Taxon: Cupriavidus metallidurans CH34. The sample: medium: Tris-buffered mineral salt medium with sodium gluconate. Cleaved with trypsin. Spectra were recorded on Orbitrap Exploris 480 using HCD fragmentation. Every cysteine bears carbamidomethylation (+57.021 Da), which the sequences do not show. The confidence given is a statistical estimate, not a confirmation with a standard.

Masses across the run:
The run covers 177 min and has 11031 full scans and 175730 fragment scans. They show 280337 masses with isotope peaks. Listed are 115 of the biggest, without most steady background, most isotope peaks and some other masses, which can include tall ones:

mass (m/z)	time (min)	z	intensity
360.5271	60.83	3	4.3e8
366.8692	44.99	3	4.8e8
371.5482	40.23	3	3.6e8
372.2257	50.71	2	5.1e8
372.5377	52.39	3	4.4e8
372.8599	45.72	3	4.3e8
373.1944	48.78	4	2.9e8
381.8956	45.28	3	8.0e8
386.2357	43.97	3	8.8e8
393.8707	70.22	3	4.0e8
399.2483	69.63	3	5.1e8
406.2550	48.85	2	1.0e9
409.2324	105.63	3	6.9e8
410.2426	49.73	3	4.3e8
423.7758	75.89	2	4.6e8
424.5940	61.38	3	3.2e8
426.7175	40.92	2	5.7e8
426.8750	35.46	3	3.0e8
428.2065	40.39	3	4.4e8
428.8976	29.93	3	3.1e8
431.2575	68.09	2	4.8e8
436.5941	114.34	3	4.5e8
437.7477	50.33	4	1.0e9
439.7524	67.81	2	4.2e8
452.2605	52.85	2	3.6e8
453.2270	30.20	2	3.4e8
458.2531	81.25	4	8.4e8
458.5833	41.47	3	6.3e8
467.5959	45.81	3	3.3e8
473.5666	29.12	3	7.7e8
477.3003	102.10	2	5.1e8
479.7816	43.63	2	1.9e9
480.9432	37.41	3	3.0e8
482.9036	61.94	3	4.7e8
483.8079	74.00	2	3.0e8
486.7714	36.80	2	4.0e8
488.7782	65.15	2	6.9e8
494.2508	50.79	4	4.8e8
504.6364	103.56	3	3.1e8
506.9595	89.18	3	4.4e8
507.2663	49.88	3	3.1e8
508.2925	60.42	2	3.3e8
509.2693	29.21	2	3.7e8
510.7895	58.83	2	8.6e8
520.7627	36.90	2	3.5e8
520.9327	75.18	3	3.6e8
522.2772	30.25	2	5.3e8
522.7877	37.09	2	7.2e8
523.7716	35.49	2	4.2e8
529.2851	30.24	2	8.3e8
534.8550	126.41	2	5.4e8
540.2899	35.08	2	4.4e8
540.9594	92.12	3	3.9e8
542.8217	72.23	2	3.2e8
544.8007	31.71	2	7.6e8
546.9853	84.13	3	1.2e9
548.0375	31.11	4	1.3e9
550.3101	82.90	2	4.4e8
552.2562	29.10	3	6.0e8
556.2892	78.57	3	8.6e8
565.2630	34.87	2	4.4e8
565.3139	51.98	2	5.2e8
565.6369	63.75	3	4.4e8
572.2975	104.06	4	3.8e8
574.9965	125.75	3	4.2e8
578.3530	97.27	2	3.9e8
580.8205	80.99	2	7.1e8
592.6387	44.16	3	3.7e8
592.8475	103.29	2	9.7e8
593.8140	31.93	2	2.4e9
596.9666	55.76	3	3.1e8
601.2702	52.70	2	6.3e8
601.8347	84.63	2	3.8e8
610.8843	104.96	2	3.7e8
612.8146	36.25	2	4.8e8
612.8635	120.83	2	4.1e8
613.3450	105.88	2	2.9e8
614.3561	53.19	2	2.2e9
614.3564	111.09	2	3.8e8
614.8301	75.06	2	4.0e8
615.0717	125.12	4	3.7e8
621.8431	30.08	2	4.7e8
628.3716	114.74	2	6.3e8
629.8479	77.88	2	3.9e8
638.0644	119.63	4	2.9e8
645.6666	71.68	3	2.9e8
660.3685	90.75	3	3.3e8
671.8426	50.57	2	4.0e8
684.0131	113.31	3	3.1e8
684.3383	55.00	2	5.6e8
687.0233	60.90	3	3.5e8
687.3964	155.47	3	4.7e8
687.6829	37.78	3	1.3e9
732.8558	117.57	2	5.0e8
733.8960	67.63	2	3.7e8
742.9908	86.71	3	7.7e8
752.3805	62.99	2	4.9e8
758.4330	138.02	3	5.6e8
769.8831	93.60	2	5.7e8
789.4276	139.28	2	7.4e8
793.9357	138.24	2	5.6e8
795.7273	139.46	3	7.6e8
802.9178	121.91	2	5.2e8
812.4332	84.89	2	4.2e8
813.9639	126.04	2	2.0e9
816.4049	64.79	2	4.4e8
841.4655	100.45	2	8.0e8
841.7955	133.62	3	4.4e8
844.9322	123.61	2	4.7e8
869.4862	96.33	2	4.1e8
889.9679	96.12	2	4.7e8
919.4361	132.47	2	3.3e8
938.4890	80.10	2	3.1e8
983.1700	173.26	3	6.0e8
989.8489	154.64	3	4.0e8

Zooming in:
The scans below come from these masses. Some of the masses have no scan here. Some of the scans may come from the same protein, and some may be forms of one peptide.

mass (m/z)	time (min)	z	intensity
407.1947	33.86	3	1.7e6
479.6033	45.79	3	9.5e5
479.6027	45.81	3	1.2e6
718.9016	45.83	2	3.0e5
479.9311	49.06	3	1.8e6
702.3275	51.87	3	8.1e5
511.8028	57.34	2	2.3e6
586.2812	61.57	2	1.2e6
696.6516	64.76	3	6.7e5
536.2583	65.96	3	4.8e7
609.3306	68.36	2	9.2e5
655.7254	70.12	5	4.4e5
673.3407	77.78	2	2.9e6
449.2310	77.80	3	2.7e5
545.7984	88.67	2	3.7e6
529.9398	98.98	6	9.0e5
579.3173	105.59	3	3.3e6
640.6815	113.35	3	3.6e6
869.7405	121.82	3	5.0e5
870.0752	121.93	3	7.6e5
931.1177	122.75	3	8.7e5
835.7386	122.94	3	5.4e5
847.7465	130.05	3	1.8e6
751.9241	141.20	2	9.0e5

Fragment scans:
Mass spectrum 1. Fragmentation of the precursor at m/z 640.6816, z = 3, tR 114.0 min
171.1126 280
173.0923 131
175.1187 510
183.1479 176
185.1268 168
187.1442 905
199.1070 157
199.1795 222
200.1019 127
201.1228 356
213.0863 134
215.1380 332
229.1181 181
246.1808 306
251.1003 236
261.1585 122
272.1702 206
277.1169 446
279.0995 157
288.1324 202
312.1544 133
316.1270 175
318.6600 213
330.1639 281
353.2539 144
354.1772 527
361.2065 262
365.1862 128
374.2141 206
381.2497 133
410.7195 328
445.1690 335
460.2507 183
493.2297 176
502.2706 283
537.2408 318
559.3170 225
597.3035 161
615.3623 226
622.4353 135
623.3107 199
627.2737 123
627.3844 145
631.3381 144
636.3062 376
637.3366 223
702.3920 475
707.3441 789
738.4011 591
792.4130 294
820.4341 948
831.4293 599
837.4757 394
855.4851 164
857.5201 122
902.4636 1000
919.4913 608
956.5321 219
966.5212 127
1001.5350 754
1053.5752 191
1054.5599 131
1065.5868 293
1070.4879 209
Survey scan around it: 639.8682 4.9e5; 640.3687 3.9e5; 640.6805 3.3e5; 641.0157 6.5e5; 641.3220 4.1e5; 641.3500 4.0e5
Call: HVGDQVALVVAESLQQAR [0.99]
Source protein: Carbon-monoxide dehydrogenase, large subunt (coxL, Q1LRH6)
Peaks accounted for: 175.1187 y1 +R; 374.2141 y3 +QA; 502.2706 y4 +Q; 615.3623 y5 +L; 702.3920 y6 +S; 831.4293 y7 +E; 902.4636 y8 +A; 1001.5350 y9 +V; 537.2408 b5; 636.3062 b6 +V; 318.6600 b6 2+; 707.3441 b7 +A; 354.1772 b7 2+; 820.4341 b8 +L; 410.7195 b8 2+; 919.4913 b9 +V; 460.2507 b9 2+; 171.1126 internal-VA; 185.1268 internal-AL; 200.1019 internal-QA; 201.1228 internal-SL; 312.1544 internal-ESL-H2O; 330.1639 internal-ESL

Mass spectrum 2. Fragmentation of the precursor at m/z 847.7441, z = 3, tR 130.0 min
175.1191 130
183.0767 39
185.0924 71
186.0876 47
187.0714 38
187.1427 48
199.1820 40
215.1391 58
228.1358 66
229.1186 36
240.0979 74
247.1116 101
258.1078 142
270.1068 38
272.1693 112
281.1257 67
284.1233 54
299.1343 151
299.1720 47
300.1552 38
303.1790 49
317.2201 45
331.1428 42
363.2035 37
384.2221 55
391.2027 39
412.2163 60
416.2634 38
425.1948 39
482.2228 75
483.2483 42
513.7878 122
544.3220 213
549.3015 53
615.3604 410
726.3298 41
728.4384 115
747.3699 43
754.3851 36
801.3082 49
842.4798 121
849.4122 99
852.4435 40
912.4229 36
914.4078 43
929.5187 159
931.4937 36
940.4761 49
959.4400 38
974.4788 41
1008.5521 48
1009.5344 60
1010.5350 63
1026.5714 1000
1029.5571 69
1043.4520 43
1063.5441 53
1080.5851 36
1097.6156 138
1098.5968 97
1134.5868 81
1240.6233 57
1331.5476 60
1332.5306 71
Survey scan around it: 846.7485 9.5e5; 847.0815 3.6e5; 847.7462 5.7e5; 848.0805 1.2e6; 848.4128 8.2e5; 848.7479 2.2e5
Call: GLGYSCYIEACGLAPSNIAGALGAR [0.99]
Source protein: Carbon-monoxide dehydrogenase, large subunt (coxL, Q1LRH6)
Peaks accounted for: 175.1191 y1 +R; 303.1790 y3 +GA; 416.2634 y4 +L; 544.3220 y6 +GA; 615.3604 y7 +A; 728.4384 y8 +I; 842.4798 y9 +N; 929.5187 y10 +S; 1026.5714 y11 +P; 513.7878 y11 2+; 1097.6156 y12 +A; 549.3015 y12 2+; 228.1358 b3 +GLG; 391.2027 b4 +Y; 914.4078 b8; 1043.4520 b9 +E; 1331.5476 b12 +ACG; 1008.5521 y11-H2O; 1009.5344 y11-NH3; 1080.5851 y12-NH3; 363.2035 a4; 185.0924 internal-PS; 281.1257 internal-PSN-H2O; 299.1343 internal-PSN; 299.1720 internal-NIA; 331.1428 internal-CGL; 1010.5350 y11-NH3 M+1

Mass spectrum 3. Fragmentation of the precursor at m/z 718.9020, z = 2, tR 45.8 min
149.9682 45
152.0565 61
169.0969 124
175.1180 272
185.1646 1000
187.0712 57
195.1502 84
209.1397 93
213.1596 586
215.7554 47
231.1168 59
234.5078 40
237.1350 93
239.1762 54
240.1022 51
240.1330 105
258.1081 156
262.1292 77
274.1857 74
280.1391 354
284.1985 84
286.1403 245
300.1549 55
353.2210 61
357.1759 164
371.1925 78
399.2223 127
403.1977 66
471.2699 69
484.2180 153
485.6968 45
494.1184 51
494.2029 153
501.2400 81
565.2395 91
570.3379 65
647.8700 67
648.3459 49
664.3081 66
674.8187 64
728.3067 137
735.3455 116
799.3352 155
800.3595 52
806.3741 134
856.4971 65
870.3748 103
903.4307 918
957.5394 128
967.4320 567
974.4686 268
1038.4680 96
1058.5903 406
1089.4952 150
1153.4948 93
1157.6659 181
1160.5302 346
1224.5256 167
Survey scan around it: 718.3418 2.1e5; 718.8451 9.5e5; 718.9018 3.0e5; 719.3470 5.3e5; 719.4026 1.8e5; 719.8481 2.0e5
Call: AAHVTTLQIVNNR [0.99]
Source protein: Carbon-monoxide dehydrogenase, large subunt (coxL, Q1LRH6)
Peaks accounted for: 175.1180 y1 +R; 403.1977 y3 +NN; 856.4971 y7; 957.5394 y8 +T; 1058.5903 y9 +T; 1157.6659 y10 +V; 647.8700 y11 2+ +H; 280.1391 b3 +AAH; 570.3379 y10-H2O 2+; 262.1292 b3-H2O

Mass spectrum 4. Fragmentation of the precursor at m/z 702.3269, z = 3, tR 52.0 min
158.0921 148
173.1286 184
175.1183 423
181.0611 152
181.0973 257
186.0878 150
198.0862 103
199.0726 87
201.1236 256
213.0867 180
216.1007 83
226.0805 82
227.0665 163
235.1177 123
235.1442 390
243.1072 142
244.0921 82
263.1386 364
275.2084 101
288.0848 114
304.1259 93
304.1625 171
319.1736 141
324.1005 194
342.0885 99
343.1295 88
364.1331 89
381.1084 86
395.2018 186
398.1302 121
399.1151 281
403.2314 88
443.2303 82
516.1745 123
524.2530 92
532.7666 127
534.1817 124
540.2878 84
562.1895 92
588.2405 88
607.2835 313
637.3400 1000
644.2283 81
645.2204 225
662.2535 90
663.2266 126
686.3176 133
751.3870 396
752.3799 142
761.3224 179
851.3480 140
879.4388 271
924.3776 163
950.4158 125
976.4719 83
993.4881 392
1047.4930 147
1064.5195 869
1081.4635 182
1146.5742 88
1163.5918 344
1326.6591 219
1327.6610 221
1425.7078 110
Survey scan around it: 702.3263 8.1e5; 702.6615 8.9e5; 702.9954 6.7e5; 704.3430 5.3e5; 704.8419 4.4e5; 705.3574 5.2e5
Call: QDDGYTVYVANQNPHVER [0.99]
Source protein: Carbon-monoxide dehydrogenase, large subunt (coxL, Q1LRH6)
Peaks accounted for: 175.1183 y1 +R; 304.1625 y2 +E; 403.2314 y3 +V; 540.2878 y4 +H; 637.3400 y5 +P; 319.1736 y5 2+; 751.3870 y6 +N; 879.4388 y7 +Q; 993.4881 y8 +N; 1064.5195 y9 +A; 532.7666 y9 2+; 1163.5918 y10 +V; 1326.6591 y11 +Y; 1425.7078 y12 +V; 244.0921 b2 +QD; 158.0921 y1-NH3; 976.4719 y8-NH3; 1047.4930 y9-NH3; 524.2530 y9-NH3 2+; 1146.5742 y10-NH3; 226.0805 b2-H2O; 227.0665 b2-NH3; 342.0885 b3-NH3; 398.1302 b4-H2O; 399.1151 b4-NH3; 662.2535 b6-H2O; 663.2266 b6-NH3; 761.3224 b7-H2O; 924.3776 b8-H2O; 216.1007 a2; 173.1286 internal-TV-CO; 186.0878 internal-AN; 201.1236 internal-TV; 235.1177 internal-PH; 235.1442 internal-VY-CO; 243.1072 internal-NQ; 263.1386 internal-VY; 1327.6610 y11 M+1

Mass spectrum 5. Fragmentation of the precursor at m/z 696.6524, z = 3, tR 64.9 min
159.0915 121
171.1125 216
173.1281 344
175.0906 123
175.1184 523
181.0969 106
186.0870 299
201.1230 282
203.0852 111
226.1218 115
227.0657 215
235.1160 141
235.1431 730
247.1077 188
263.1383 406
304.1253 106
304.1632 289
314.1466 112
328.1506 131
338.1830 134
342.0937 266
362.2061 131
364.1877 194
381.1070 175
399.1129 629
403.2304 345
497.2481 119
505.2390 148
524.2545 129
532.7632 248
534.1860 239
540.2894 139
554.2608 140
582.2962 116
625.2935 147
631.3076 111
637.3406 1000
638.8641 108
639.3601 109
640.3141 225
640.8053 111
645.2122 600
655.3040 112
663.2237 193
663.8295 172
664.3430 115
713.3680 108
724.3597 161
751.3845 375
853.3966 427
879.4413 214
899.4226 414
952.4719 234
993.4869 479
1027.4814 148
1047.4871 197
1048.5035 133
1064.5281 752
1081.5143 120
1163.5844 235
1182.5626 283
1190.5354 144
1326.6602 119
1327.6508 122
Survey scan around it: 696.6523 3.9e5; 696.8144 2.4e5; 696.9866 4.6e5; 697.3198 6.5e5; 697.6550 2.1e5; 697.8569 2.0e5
Against scan 4, the neutral mass is about 17.02 Da lighter. Recurring here: that scan's y5, y6, y7, y8, y9, y9 2+, y10 and y11. Moved by the same mass: that scan's b2 to 227.0657.
Call: [Gln->pyro-Glu]-QDDGYTVYVANQNPHVER [0.99]
Source protein: Carbon-monoxide dehydrogenase, large subunt (coxL, Q1LRH6)
Peaks accounted for: 175.1184 y1 +R; 304.1632 y2 +E; 403.2304 y3 +V; 540.2894 y4 +H; 637.3406 y5 +P; 751.3845 y6 +N; 879.4413 y7 +Q; 993.4869 y8 +N; 497.2481 y8 2+; 1064.5281 y9 +A; 532.7632 y9 2+; 1163.5844 y10 +V; 582.2962 y10 2+; 1326.6602 y11 +Y; 663.8295 y11 2+; 713.3680 y12 2+ +V; 227.0657 b2 +[Gln->pyro-Glu]-QD; 342.0937 b3 +D; 399.1129 b4 +G; 663.2237 b6 +YT; 1047.4871 y9-NH3; 524.2545 y9-NH3 2+; 381.1070 b4-H2O; 645.2122 b6-H2O; 171.1125 internal-VA; 173.1281 internal-TV-CO; 186.0870 internal-AN; 201.1230 internal-TV; 235.1431 internal-VY-CO; 263.1383 internal-VY; 314.1466 internal-ANQ; 362.2061 internal-VYV; 364.1877 internal-YTV

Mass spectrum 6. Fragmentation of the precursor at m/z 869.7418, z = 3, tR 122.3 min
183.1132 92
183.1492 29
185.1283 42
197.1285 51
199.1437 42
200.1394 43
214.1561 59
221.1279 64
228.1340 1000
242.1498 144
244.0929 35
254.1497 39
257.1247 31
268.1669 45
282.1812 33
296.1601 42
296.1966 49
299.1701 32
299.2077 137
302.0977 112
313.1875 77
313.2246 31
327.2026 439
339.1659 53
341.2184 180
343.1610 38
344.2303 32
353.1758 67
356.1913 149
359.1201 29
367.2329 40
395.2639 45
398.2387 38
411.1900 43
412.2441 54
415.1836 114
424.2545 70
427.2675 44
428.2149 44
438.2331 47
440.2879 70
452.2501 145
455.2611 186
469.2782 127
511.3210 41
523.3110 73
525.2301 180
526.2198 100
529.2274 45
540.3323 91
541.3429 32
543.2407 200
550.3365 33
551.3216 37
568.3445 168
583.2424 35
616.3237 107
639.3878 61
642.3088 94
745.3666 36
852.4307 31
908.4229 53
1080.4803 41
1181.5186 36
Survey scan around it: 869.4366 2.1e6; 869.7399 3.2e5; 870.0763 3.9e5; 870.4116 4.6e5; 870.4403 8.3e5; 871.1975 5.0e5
Call: TFPYATPVGLTYDTGDYEPCLAR [0.60]
Source protein: Carbon-monoxide dehydrogenase, large subunt (coxL, Q1LRH6), if the peptide is right
Peaks accounted for: 616.3237 y5; 745.3666 y6 +E; 908.4229 y7 +Y; 1080.4803 y9 +GD; 1181.5186 y10 +T; 221.1279 a2

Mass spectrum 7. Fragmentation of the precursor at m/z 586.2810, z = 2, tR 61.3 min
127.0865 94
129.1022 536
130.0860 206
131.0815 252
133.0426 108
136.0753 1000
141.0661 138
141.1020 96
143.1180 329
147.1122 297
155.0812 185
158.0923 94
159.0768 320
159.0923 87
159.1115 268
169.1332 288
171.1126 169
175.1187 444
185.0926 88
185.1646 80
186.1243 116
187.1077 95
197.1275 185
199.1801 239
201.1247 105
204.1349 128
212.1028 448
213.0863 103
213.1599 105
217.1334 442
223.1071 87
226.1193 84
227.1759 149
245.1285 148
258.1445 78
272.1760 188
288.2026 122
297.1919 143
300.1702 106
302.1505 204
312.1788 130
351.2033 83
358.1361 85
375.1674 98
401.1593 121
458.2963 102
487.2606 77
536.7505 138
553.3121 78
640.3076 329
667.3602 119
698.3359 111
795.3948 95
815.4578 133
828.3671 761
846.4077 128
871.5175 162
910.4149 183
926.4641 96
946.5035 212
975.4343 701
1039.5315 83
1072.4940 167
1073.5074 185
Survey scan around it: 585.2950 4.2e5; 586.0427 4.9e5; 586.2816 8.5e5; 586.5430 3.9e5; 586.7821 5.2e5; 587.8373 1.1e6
Call: VPFGMGTYGSR [0.99]
Source protein: Carbon-monoxide dehydrogenase, large subunt (coxL, Q1LRH6)
Peaks accounted for: 175.1187 y1 +R; 640.3076 y6; 828.3671 y8 +GM; 975.4343 y9 +F; 1072.4940 y10 +P; 536.7505 y10 2+; 197.1275 b2 +VP; 910.4149 b9; 158.0923 y1-NH3; 245.1285 y2-NH3; 302.1505 y3-NH3; 169.1332 a2; 136.0753 imm. Y

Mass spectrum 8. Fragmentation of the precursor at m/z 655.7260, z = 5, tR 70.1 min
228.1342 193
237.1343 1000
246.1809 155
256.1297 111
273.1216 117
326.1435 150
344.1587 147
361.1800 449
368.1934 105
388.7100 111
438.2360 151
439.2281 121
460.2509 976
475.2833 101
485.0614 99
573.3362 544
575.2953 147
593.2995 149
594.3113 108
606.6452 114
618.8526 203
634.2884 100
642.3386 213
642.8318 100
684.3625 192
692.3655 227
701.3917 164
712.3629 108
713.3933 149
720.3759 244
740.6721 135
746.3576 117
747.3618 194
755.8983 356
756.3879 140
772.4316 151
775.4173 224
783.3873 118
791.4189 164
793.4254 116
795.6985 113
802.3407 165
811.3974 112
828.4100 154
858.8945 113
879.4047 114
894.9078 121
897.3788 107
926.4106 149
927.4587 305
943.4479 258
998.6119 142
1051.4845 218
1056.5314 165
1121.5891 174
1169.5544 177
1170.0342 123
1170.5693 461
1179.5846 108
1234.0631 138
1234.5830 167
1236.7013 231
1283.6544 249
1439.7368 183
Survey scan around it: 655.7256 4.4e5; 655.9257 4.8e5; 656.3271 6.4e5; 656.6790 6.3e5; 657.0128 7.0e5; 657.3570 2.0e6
Call: VHPTGTVTVFTGSHSHGQGHETTFAQIVADR [0.90]
Source protein: Carbon-monoxide dehydrogenase, large subunt (coxL, Q1LRH6)
Peaks accounted for: 361.1800 y3 +ADR; 460.2509 y4 +V; 573.3362 y5 +I; 701.3917 y6 +Q; 772.4316 y7 +A; 1121.5891 y10 +TTF; 927.4587 y17 2+; 237.1343 b2 +VH; 593.2995 b6; 692.3655 b7 +V; 793.4254 b8 +T; 642.8318 b13 2+; 273.1216 y2-NH3; 344.1587 y3-NH3; 684.3625 y6-NH3; 575.2953 b6-H2O; 775.4173 b8-H2O; 1169.5544 b23-H2O 2+; 1170.0342 b23-NH3 2+; 256.1297 internal-PTG

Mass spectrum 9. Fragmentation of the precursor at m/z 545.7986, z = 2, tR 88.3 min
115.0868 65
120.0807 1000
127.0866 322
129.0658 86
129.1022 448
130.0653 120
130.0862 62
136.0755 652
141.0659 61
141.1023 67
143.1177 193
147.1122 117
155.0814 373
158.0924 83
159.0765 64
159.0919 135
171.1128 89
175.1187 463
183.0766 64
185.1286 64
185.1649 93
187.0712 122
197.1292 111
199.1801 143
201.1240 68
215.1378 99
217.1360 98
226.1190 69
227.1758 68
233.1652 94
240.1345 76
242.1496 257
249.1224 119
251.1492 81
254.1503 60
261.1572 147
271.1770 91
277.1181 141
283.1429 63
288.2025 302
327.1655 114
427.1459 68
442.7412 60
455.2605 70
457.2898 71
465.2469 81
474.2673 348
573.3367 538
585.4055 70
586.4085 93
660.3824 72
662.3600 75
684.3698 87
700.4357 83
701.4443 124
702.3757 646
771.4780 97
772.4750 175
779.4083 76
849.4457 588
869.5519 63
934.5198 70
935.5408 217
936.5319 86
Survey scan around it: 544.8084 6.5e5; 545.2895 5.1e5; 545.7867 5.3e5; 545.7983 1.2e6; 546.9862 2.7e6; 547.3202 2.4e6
Call: AGLFEVGEIR [0.99]
Source protein: Carbon-monoxide dehydrogenase, large subunt (coxL, Q1LRH6)
Peaks accounted for: 175.1187 y1 +R; 288.2025 y2 +I; 474.2673 y4 +GE; 573.3367 y5 +V; 702.3757 y6 +E; 849.4457 y7 +F; 129.0658 b2 +AG; 242.1496 b3 +L; 158.0924 y1-NH3; 271.1770 y2-NH3; 684.3698 y6-H2O; 143.1177 internal-GL-CO; 159.0765 internal-GE-CO; 171.1128 internal-GL; 187.0712 internal-GE; 233.1652 internal-LF-CO; 249.1224 internal-FE-CO; 261.1572 internal-LF; 277.1181 internal-FE; 120.0807 imm. F

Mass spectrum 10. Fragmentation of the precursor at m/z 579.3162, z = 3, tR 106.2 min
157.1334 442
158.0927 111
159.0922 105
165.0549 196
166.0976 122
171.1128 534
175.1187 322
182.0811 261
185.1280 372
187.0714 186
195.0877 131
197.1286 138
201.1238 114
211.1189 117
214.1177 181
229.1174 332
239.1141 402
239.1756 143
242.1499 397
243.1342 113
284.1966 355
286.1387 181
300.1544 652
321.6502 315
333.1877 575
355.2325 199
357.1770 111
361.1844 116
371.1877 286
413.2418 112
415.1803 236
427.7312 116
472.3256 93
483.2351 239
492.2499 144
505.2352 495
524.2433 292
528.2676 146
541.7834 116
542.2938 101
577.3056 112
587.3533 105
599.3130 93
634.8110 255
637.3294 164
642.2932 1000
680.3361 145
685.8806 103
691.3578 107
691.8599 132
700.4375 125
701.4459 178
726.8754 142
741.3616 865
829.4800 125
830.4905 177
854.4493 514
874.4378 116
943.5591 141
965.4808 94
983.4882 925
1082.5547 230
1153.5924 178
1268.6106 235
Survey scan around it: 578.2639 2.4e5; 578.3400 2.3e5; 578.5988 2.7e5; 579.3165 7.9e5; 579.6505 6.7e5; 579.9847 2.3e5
Call: LGIALDAVEIVHGDTGR [0.99]
Source protein: Carbon-monoxide dehydrogenase, large subunt (coxL, Q1LRH6)
Peaks accounted for: 175.1187 y1 +R; 333.1877 y3 +TG; 505.2352 y5 +GD; 642.2932 y6 +H; 321.6502 y6 2+; 741.3616 y7 +V; 371.1877 y7 2+; 854.4493 y8 +I; 427.7312 y8 2+; 983.4882 y9 +E; 492.2499 y9 2+; 1082.5547 y10 +V; 541.7834 y10 2+; 1153.5924 y11 +A; 577.3056 y11 2+; 1268.6106 y12 +D; 634.8110 y12 2+; 691.3578 y13 2+ +L; 726.8754 y14 2+ +A; 171.1128 b2 +LG; 284.1966 b3 +I; 355.2325 b4 +A; 158.0927 y1-NH3; 965.4808 y9-H2O; 483.2351 y9-H2O 2+; 157.1334 internal-IA-CO; 185.1280 internal-IA; 187.0714 internal-DA; 195.0877 internal-HG; 201.1238 internal-LD-CO; 229.1174 internal-LD; 242.1499 internal-GIA; 243.1342 internal-EI; 286.1387 internal-DAV; 300.1544 internal-ALD; 413.2418 internal-IALD; 415.1803 internal-DAVE; 691.8599 y13 2+ M+1

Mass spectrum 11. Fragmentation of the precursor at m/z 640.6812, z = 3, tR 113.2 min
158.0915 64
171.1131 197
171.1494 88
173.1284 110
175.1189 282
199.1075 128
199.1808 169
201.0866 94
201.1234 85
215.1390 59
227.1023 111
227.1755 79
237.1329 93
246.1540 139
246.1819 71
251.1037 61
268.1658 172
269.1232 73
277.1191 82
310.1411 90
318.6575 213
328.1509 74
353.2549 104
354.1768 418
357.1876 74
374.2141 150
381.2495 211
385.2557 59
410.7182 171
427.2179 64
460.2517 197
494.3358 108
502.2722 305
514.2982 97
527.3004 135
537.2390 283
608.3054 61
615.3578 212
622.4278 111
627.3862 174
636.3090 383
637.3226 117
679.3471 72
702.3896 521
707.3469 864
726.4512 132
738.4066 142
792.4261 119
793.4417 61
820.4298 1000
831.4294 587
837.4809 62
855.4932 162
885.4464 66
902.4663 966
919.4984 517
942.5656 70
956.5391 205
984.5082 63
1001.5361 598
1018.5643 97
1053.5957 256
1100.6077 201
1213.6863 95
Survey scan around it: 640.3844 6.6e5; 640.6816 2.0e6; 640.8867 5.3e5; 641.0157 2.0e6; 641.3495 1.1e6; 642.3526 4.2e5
The same precursor as scan 1. The peaks in common include that scan's y1, y3, y4, y5, y6, y7, y8 and y9.
Call: HVGDQVALVVAESLQQAR [0.99]
Source protein: Carbon-monoxide dehydrogenase, large subunt (coxL, Q1LRH6)
Peaks accounted for: 175.1189 y1 +R; 246.1540 y2 +A; 374.2141 y3 +Q; 502.2722 y4 +Q; 615.3578 y5 +L; 702.3896 y6 +S; 831.4294 y7 +E; 902.4663 y8 +A; 1001.5361 y9 +V; 1100.6077 y10 +V; 1213.6863 y11 +L; 237.1329 b2 +HV; 537.2390 b5 +GDQ; 269.1232 b5 2+; 636.3090 b6 +V; 318.6575 b6 2+; 707.3469 b7 +A; 354.1768 b7 2+; 820.4298 b8 +L; 410.7182 b8 2+; 919.4984 b9 +V; 460.2517 b9 2+; 1018.5643 b10 +V; 158.0915 y1-NH3; 357.1876 y3-NH3; 885.4464 y8-NH3; 984.5082 y9-NH3; 310.1411 b6-NH3 2+; 679.3471 a7; 171.1131 internal-VA; 173.1284 internal-SL-CO; 201.0866 internal-AE; 201.1234 internal-SL

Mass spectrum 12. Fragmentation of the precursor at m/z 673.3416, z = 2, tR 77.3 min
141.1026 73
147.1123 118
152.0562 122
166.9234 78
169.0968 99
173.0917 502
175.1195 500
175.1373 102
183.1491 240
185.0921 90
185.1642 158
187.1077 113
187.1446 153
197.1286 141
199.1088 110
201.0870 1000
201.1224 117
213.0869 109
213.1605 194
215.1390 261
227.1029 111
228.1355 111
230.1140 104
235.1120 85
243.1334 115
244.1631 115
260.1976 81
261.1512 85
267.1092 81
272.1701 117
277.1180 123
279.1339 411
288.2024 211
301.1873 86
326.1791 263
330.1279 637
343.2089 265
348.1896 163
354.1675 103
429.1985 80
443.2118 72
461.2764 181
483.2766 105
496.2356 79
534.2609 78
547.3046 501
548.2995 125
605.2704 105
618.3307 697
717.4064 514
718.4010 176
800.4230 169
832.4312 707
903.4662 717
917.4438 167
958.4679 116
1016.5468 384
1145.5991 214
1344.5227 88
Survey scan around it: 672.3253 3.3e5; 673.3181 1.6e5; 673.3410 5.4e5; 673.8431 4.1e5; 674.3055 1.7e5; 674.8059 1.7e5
Call: AEELADVAGFPAR [0.99]
Source protein: Carbon-monoxide dehydrogenase, large subunt (coxL, Q1LRH6)
Peaks accounted for: 175.1195 y1 +R; 343.2089 y3 +PA; 547.3046 y5 +GF; 618.3307 y6 +A; 717.4064 y7 +V; 832.4312 y8 +D; 903.4662 y9 +A; 1016.5468 y10 +L; 1145.5991 y11 +E; 201.0870 b2 +AE; 330.1279 b3 +E; 443.2118 b4 +L; 326.1791 y3-NH3; 496.2356 b5-H2O; 173.0917 a2; 141.1026 internal-PA-CO; 169.0968 internal-PA; 215.1390 internal-EL-CO; 228.1355 internal-VAG; 243.1334 internal-EL; 429.1985 internal-ELAD

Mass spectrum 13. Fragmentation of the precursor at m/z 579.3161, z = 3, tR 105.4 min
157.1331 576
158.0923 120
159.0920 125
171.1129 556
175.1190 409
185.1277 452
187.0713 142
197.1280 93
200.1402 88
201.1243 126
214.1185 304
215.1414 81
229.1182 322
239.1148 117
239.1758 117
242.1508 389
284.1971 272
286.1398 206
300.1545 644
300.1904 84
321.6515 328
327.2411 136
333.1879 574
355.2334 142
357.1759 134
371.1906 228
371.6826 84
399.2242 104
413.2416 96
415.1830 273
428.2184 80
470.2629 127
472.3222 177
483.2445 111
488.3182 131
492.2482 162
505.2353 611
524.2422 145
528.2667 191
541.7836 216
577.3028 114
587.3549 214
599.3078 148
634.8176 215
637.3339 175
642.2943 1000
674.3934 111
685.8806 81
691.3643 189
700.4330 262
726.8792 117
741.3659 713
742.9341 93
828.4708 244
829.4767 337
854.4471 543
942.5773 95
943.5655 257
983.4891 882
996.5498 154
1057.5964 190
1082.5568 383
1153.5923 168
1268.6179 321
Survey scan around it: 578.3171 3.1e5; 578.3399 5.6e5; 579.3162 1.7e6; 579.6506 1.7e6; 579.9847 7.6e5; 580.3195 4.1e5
Same precursor as scan 10. The peaks in common include that scan's y10, y10 2+, y11, y11 2+, y12, y12 2+, y13 2+ and y14 2+.
Call: LGIALDAVEIVHGDTGR [0.99]
Source protein: Carbon-monoxide dehydrogenase, large subunt (coxL, Q1LRH6)
Peaks accounted for: 175.1190 y1 +R; 333.1879 y3 +TG; 505.2353 y5 +GD; 642.2943 y6 +H; 321.6515 y6 2+; 741.3659 y7 +V; 371.1906 y7 2+; 854.4471 y8 +I; 983.4891 y9 +E; 492.2482 y9 2+; 1082.5568 y10 +V; 541.7836 y10 2+; 1153.5923 y11 +A; 577.3028 y11 2+; 1268.6179 y12 +D; 634.8176 y12 2+; 691.3643 y13 2+ +L; 726.8792 y14 2+ +A; 171.1129 b2 +LG; 284.1971 b3 +I; 355.2334 b4 +A; 158.0923 y1-NH3; 483.2445 y9-H2O 2+; 327.2411 a4; 157.1331 internal-IA-CO; 185.1277 internal-IA; 187.0713 internal-DA; 201.1243 internal-LD-CO; 229.1182 internal-LD; 242.1508 internal-GIA; 286.1398 internal-DAV; 300.1545 internal-ALD; 399.2242 internal-LDAV; 413.2416 internal-IALD; 415.1830 internal-DAVE

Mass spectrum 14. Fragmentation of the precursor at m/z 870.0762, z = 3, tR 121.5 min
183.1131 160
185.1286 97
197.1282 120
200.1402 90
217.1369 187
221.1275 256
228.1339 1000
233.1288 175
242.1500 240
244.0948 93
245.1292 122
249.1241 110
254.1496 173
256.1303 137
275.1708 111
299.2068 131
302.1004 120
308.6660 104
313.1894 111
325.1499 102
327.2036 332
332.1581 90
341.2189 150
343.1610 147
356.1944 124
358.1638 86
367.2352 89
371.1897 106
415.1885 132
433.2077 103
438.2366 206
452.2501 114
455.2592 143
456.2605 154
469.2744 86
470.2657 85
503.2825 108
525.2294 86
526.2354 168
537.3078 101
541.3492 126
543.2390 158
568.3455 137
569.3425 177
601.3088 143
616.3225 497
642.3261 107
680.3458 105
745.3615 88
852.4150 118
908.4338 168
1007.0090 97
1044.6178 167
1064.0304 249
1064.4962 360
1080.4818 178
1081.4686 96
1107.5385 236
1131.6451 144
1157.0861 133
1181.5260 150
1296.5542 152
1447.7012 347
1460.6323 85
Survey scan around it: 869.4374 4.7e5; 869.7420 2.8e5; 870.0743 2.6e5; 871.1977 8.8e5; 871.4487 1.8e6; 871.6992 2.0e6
Call: TFPYATPVGLTYDTGDYEPCLAR via the M+1 peak [0.90]
Source protein: Carbon-monoxide dehydrogenase, large subunt (coxL, Q1LRH6)
Peaks accounted for: 616.3225 y5; 308.6660 y5 2+; 745.3615 y6 +E; 908.4338 y7 +Y; 1080.4818 y9 +GD; 1181.5260 y10 +T; 1296.5542 y11 +D; 249.1241 b2 +TF; 221.1275 a2

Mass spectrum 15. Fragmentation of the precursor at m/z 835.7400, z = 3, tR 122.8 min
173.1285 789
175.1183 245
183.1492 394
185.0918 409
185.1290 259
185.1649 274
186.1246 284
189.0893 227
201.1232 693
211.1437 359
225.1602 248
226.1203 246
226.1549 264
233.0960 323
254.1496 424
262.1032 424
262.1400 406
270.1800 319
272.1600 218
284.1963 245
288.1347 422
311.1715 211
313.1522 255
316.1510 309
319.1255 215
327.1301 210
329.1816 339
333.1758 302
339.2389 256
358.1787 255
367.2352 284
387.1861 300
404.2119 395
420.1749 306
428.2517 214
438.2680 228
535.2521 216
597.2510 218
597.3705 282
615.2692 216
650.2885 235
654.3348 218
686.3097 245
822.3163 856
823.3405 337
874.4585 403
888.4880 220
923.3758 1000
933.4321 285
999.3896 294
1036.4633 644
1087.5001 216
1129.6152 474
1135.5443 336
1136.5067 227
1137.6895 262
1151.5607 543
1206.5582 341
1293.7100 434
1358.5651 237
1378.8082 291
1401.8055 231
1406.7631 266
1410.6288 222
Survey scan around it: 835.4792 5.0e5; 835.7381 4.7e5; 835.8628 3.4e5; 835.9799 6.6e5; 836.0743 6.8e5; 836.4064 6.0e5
Call: SIDTSEAAASPGVIAVLTGDDMAADK [0.99]
Source protein: Carbon-monoxide dehydrogenase, large subunt (coxL, Q1LRH6)
Peaks accounted for: 262.1400 y2 +DK; 333.1758 y3 +A; 404.2119 y4 +A; 535.2521 y5 +M; 650.2885 y6 +D; 822.3163 y8 +GD; 923.3758 y9 +T; 1036.4633 y10 +L; 1135.5443 y11 +V; 1206.5582 y12 +A; 201.1232 b2 +SI; 316.1510 b3 +D; 933.4321 b10; 1087.5001 b12 +PG; 387.1861 y4-NH3; 615.2692 b6-H2O; 686.3097 b7-H2O; 173.1285 a2; 254.1496 internal-PGV; 270.1800 internal-GVI; 272.1600 internal-LTG; 284.1963 internal-VIA; 313.1522 internal-ASPG; 367.2352 internal-PGVI; 438.2680 internal-PGVIA

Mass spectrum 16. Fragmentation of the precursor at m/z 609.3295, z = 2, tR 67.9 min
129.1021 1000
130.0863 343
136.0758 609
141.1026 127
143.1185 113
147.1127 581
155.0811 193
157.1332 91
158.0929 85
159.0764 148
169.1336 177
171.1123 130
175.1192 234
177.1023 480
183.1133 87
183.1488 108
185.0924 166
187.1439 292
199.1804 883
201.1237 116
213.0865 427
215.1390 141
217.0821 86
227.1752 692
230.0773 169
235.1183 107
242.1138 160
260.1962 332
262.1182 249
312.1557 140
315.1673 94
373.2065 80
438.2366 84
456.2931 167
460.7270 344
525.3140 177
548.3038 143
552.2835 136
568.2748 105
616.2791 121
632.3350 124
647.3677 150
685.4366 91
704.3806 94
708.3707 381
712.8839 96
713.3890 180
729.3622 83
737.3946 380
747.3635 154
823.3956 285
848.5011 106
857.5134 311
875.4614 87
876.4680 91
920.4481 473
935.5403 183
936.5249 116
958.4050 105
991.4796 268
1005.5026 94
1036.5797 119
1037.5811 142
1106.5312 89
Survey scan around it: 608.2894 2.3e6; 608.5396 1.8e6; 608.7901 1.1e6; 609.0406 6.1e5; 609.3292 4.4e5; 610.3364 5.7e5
Call: IIAPDVGGGFGSK [0.99]
Source protein: Carbon-monoxide dehydrogenase, large subunt (coxL, Q1LRH6)
Peaks accounted for: 147.1127 y1 +K; 438.2366 y4 +FGS; 552.2835 y6 +GG; 708.3707 y8 +VG; 823.3956 y9 +D; 920.4481 y10 +P; 460.7270 y10 2+; 991.4796 y11 +A; 227.1752 b2 +II; 129.1021 y1-H2O; 130.0863 y1-NH3; 199.1804 a2; 262.1182 internal-GGF; 312.1557 internal-PDV

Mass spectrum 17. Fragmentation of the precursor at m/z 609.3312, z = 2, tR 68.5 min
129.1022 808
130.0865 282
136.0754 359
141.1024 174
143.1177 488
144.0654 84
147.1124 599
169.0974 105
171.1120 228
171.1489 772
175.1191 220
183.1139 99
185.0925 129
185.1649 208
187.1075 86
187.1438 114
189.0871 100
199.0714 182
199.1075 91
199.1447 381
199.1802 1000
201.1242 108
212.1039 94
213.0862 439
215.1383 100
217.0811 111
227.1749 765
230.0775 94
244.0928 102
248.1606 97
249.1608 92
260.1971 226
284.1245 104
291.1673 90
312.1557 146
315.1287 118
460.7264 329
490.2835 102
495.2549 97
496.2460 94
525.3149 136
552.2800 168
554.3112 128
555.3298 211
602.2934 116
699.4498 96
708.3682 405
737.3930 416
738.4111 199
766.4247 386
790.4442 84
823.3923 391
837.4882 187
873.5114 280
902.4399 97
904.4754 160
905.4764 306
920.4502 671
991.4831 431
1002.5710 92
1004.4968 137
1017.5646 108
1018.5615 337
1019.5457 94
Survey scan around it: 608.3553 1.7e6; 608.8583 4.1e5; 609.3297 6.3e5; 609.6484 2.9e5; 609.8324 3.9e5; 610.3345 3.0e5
The same precursor as scan 16. The peaks in common include that scan's b2, y1, y6, y8, y9, y10, y10 2+ and y11.
Call: IIAPDVGGGFGSK [0.99]
Source protein: Carbon-monoxide dehydrogenase, large subunt (coxL, Q1LRH6)
Peaks accounted for: 147.1124 y1 +K; 291.1673 y3 +GS; 495.2549 y5 +GF; 552.2800 y6 +G; 708.3682 y8 +VG; 823.3923 y9 +D; 920.4502 y10 +P; 460.7264 y10 2+; 991.4831 y11 +A; 496.2460 y11 2+; 227.1749 b2 +II; 129.1022 y1-H2O; 130.0865 y1-NH3; 902.4399 y10-H2O; 199.1802 a2; 284.1245 internal-APD; 312.1557 internal-PDV

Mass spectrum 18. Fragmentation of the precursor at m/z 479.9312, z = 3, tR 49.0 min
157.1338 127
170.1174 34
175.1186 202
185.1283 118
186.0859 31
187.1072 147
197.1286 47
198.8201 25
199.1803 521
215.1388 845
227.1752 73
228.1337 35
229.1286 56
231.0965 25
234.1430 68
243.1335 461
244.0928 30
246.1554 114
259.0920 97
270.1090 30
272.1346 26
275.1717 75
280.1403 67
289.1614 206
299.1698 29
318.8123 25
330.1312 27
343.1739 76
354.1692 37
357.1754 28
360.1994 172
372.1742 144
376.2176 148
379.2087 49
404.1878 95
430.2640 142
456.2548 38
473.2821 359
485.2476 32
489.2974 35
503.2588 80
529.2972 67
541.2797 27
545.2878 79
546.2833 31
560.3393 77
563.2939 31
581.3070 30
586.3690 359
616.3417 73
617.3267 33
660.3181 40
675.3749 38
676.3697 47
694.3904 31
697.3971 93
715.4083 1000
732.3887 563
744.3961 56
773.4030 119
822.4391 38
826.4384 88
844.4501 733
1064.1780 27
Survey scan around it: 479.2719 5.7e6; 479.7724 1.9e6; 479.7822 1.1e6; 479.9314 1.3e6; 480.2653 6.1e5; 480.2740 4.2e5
Compared with scan 3, this peptide measures about 0.98 Da heavier. Shared peaks include that scan's b3 and y1. Moved by the same mass: that scan's y3 to 404.1878.
Call: AAHVTTLQIVN[Deamidated]NR [0.90]
Source protein: Carbon-monoxide dehydrogenase, large subunt (coxL, Q1LRH6)
Peaks accounted for: 175.1186 y1 +R; 289.1614 y2 +N; 404.1878 y3 +N[Deamidated]; 503.2588 y4 +V; 616.3417 y5 +I; 744.3961 y6 +Q; 456.2548 y12 3+; 280.1403 b3 +AAH; 379.2087 b4 +V; 581.3070 b6 +TT; 694.3904 b7 +L; 822.4391 b8 +Q; 272.1346 y2-NH3; 485.2476 y4-H2O; 563.2939 b6-H2O; 676.3697 b7-H2O

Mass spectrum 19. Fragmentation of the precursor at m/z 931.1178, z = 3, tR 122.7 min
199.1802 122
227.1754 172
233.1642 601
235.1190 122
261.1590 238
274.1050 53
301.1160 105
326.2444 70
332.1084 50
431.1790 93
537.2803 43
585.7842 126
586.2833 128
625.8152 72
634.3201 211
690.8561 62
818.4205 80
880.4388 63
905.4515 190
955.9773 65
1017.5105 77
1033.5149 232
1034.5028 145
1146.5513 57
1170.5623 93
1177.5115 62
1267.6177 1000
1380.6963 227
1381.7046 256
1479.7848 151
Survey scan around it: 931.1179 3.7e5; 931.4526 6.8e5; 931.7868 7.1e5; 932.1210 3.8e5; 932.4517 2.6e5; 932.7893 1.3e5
Call: FLTGN[Deamidated]GQYTDDVVLPHQSYGYFLR [0.85]
Source protein: Carbon-monoxide dehydrogenase, large subunt (coxL, Q1LRH6)
Peaks accounted for: 818.4205 y6; 905.4515 y7 +S; 1033.5149 y8 +Q; 1170.5623 y9 +H; 585.7842 y9 2+; 1267.6177 y10 +P; 634.3201 y10 2+; 1380.6963 y11 +L; 690.8561 y11 2+; 1479.7848 y12 +V; 261.1590 b2 +FL; 233.1642 a2; 235.1190 internal-PH; 274.1050 internal-TGN[Deamidated]; 301.1160 internal-N[Deamidated]GQ; 332.1084 internal-TDD; 431.1790 internal-TDDV; 586.2833 y9 2+ M+1; 1381.7046 y11 M+1

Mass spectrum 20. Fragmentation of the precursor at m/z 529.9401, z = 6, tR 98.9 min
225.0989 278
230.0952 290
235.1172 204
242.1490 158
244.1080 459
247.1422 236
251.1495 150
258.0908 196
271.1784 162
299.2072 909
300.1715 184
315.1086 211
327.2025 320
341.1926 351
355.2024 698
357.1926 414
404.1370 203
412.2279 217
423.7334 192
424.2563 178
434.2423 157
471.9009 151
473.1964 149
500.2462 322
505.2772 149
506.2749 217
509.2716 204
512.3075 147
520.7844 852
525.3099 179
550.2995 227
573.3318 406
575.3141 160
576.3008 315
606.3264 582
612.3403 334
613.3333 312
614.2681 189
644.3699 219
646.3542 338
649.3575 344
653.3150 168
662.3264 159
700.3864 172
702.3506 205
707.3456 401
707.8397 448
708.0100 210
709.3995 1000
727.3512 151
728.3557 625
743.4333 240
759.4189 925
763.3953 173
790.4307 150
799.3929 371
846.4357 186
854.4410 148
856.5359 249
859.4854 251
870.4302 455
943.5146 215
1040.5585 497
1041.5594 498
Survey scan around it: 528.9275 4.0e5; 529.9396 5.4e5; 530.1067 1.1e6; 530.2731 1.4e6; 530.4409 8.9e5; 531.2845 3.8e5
Call: VGGLPCGWLIHSIDGSPMKEPPHPSLAHGK [0.90]
Source protein: Carbon-monoxide dehydrogenase, large subunt (coxL, Q1LRH6)
Peaks accounted for: 341.1926 y3 +HGK; 412.2279 y4 +A; 525.3099 y5 +L; 612.3403 y6 +S; 709.3995 y7 +P; 355.2024 y7 2+; 423.7334 y8 2+ +H; 943.5146 y9 +P; 1040.5585 y10 +P; 520.7844 y10 2+; 649.3575 y12 2+ +KE; 763.3953 y14 2+ +PM; 509.2716 y14 3+; 662.3264 y19 3+; 708.0100 y20 3+ +H; 327.2025 b4; 424.2563 b5 +P; 576.3008 y11-H2O 2+; 299.2072 a4; 357.1926 internal-GWL; 404.1370 internal-CGW; 506.2749 internal-PSLAH; 1041.5594 y10 M+1

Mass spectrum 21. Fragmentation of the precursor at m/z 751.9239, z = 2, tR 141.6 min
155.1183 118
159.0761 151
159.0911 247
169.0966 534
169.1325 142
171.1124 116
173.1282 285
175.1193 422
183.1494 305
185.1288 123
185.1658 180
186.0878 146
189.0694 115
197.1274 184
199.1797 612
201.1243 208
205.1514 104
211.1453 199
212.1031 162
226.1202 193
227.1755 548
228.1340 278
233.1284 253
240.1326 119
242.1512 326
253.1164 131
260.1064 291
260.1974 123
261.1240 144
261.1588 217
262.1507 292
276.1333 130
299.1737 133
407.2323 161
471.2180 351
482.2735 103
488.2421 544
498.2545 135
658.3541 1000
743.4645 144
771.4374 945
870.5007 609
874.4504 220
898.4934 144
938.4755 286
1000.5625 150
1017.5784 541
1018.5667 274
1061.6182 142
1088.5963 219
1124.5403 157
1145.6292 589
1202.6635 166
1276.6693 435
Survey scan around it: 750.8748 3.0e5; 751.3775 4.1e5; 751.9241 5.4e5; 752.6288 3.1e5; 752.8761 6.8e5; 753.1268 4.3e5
Call: LLMGAFVLGLPESR [0.99]
Source protein: Carbon-monoxide dehydrogenase, large subunt (coxL, Q1LRH6)
Peaks accounted for: 175.1193 y1 +R; 262.1507 y2 +S; 488.2421 y4 +PE; 658.3541 y6 +GL; 771.4374 y7 +L; 870.5007 y8 +V; 1017.5784 y9 +F; 1088.5963 y10 +A; 1145.6292 y11 +G; 1276.6693 y12 +M; 227.1755 b2 +LL; 471.2180 y4-NH3; 1000.5625 y9-NH3; 199.1797 a2; 171.1124 internal-LG; 183.1494 internal-LP-CO; 189.0694 internal-MG; 211.1453 internal-LP; 260.1064 internal-MGA; 276.1333 internal-GAF

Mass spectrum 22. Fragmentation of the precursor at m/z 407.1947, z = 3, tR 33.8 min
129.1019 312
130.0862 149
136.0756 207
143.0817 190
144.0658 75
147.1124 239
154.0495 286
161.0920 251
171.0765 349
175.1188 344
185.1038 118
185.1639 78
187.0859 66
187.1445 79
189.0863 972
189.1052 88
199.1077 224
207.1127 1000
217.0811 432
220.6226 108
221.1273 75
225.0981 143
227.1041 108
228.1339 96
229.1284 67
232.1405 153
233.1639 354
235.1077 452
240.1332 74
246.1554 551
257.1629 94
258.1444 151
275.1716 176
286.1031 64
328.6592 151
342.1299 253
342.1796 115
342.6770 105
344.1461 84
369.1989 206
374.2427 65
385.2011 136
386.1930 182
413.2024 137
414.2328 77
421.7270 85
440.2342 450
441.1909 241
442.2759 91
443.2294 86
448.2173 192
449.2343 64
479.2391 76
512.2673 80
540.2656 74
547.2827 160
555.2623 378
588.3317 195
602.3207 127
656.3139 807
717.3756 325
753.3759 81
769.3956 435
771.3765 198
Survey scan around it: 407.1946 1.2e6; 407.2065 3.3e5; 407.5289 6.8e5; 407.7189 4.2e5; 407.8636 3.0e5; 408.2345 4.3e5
Call: SESFLTDAHGR [0.99]
Source protein: Carbon-monoxide dehydrogenase, large subunt (coxL, Q1LRH6)
Peaks accounted for: 175.1188 y1 +R; 232.1405 y2 +G; 369.1989 y3 +H; 185.1038 y3 2+; 440.2342 y4 +A; 220.6226 y4 2+; 555.2623 y5 +D; 656.3139 y6 +T; 328.6592 y6 2+; 769.3956 y7 +L; 385.2011 y7 2+; 217.0811 b2 +SE; 286.1031 b3-H2O; 189.0863 a2

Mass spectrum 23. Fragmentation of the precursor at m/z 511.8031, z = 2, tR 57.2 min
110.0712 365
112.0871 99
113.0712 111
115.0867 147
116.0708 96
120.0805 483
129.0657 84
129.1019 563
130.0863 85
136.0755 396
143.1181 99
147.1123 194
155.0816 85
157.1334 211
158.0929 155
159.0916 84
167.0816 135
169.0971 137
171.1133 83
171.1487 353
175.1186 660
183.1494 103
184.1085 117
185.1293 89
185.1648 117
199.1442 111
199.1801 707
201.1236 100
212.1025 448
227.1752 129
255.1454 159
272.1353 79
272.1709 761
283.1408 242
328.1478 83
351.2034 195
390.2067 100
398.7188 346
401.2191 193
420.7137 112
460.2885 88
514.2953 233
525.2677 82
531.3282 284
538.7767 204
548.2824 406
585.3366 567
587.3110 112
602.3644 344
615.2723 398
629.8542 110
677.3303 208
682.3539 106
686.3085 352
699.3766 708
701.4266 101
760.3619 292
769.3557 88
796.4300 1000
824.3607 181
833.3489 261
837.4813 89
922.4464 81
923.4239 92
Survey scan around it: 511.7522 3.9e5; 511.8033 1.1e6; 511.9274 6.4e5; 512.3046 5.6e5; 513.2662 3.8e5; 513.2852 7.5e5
Call: LIPNAIEPR [0.99]
Source protein: Carbon-monoxide dehydrogenase, large subunt (coxL, Q1LRH6)
Peaks accounted for: 175.1186 y1 +R; 272.1709 y2 +P; 514.2953 y4 +IE; 585.3366 y5 +A; 699.3766 y6 +N; 796.4300 y7 +P; 398.7188 y7 2+; 227.1752 b2 +LI; 158.0929 y1-NH3; 255.1454 y2-NH3; 682.3539 y6-NH3; 390.2067 y7-NH3 2+; 199.1801 a2; 283.1408 internal-PNA; 525.2677 internal-PNAIE; 112.0871 imm. R-NH3
Probable co-eluting peptide: RDEVDAM[Oxidation]VAATLAR [z=3] - 272.1353 b2; 460.2885 y4; 531.3282 y5; 602.3644 y6; 615.2723 b5; 686.3085 b6; 701.4266 y7; 833.3489 b7

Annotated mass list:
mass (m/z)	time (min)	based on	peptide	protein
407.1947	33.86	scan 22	SESFLTDAHGR	coxL
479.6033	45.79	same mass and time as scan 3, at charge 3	AAHVTTLQIVNNR	coxL
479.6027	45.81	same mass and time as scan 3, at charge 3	AAHVTTLQIVNNR	coxL
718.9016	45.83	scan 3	AAHVTTLQIVNNR	coxL
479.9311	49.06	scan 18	AAHVTTLQIVN[Deamidated]NR	coxL
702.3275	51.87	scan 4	QDDGYTVYVANQNPHVER	coxL
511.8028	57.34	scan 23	LIPNAIEPR	coxL
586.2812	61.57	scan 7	VPFGMGTYGSR	coxL
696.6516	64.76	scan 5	[Gln->pyro-Glu]-QDDGYTVYVANQNPHVER	coxL
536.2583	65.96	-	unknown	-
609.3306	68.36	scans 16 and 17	IIAPDVGGGFGSK	coxL
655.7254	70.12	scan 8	VHPTGTVTVFTGSHSHGQGHETTFAQIVADR	coxL
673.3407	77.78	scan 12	AEELADVAGFPAR	coxL
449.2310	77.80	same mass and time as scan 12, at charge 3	AEELADVAGFPAR	coxL
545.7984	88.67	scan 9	AGLFEVGEIR	coxL
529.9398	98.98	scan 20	VGGLPCGWLIHSIDGSPMKEPPHPSLAHGK	coxL
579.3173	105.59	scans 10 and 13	LGIALDAVEIVHGDTGR	coxL
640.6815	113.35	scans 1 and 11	HVGDQVALVVAESLQQAR	coxL
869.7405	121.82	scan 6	TFPYATPVGLTYDTGDYEPCLAR (uncertain)	coxL, if the peptide is right
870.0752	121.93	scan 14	TFPYATPVGLTYDTGDYEPCLAR via the M+1 peak	coxL
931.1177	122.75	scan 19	FLTGN[Deamidated]GQYTDDVVLPHQSYGYFLR	coxL
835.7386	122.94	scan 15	SIDTSEAAASPGVIAVLTGDDMAADK	coxL
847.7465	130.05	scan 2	GLGYSCYIEACGLAPSNIAGALGAR	coxL
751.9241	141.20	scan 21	LLMGAFVLGLPESR	coxL

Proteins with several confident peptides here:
- Scans 1, 2, 3, 4, 5, 7, 8, 9, 10, 11, 12, 13, 14, 15, 16, 17, 18, 19, 20, 21, 22 and 23: 17 peptides of Carbon-monoxide dehydrogenase, large subunt (coxL, Q1LRH6). These scans cover residues 20-43, 53-108, 111-128, 184-205, 214-245, 248-260, 288-298, 409-444 and 456-549 of its 792 residues. Scan 6 may belong here too.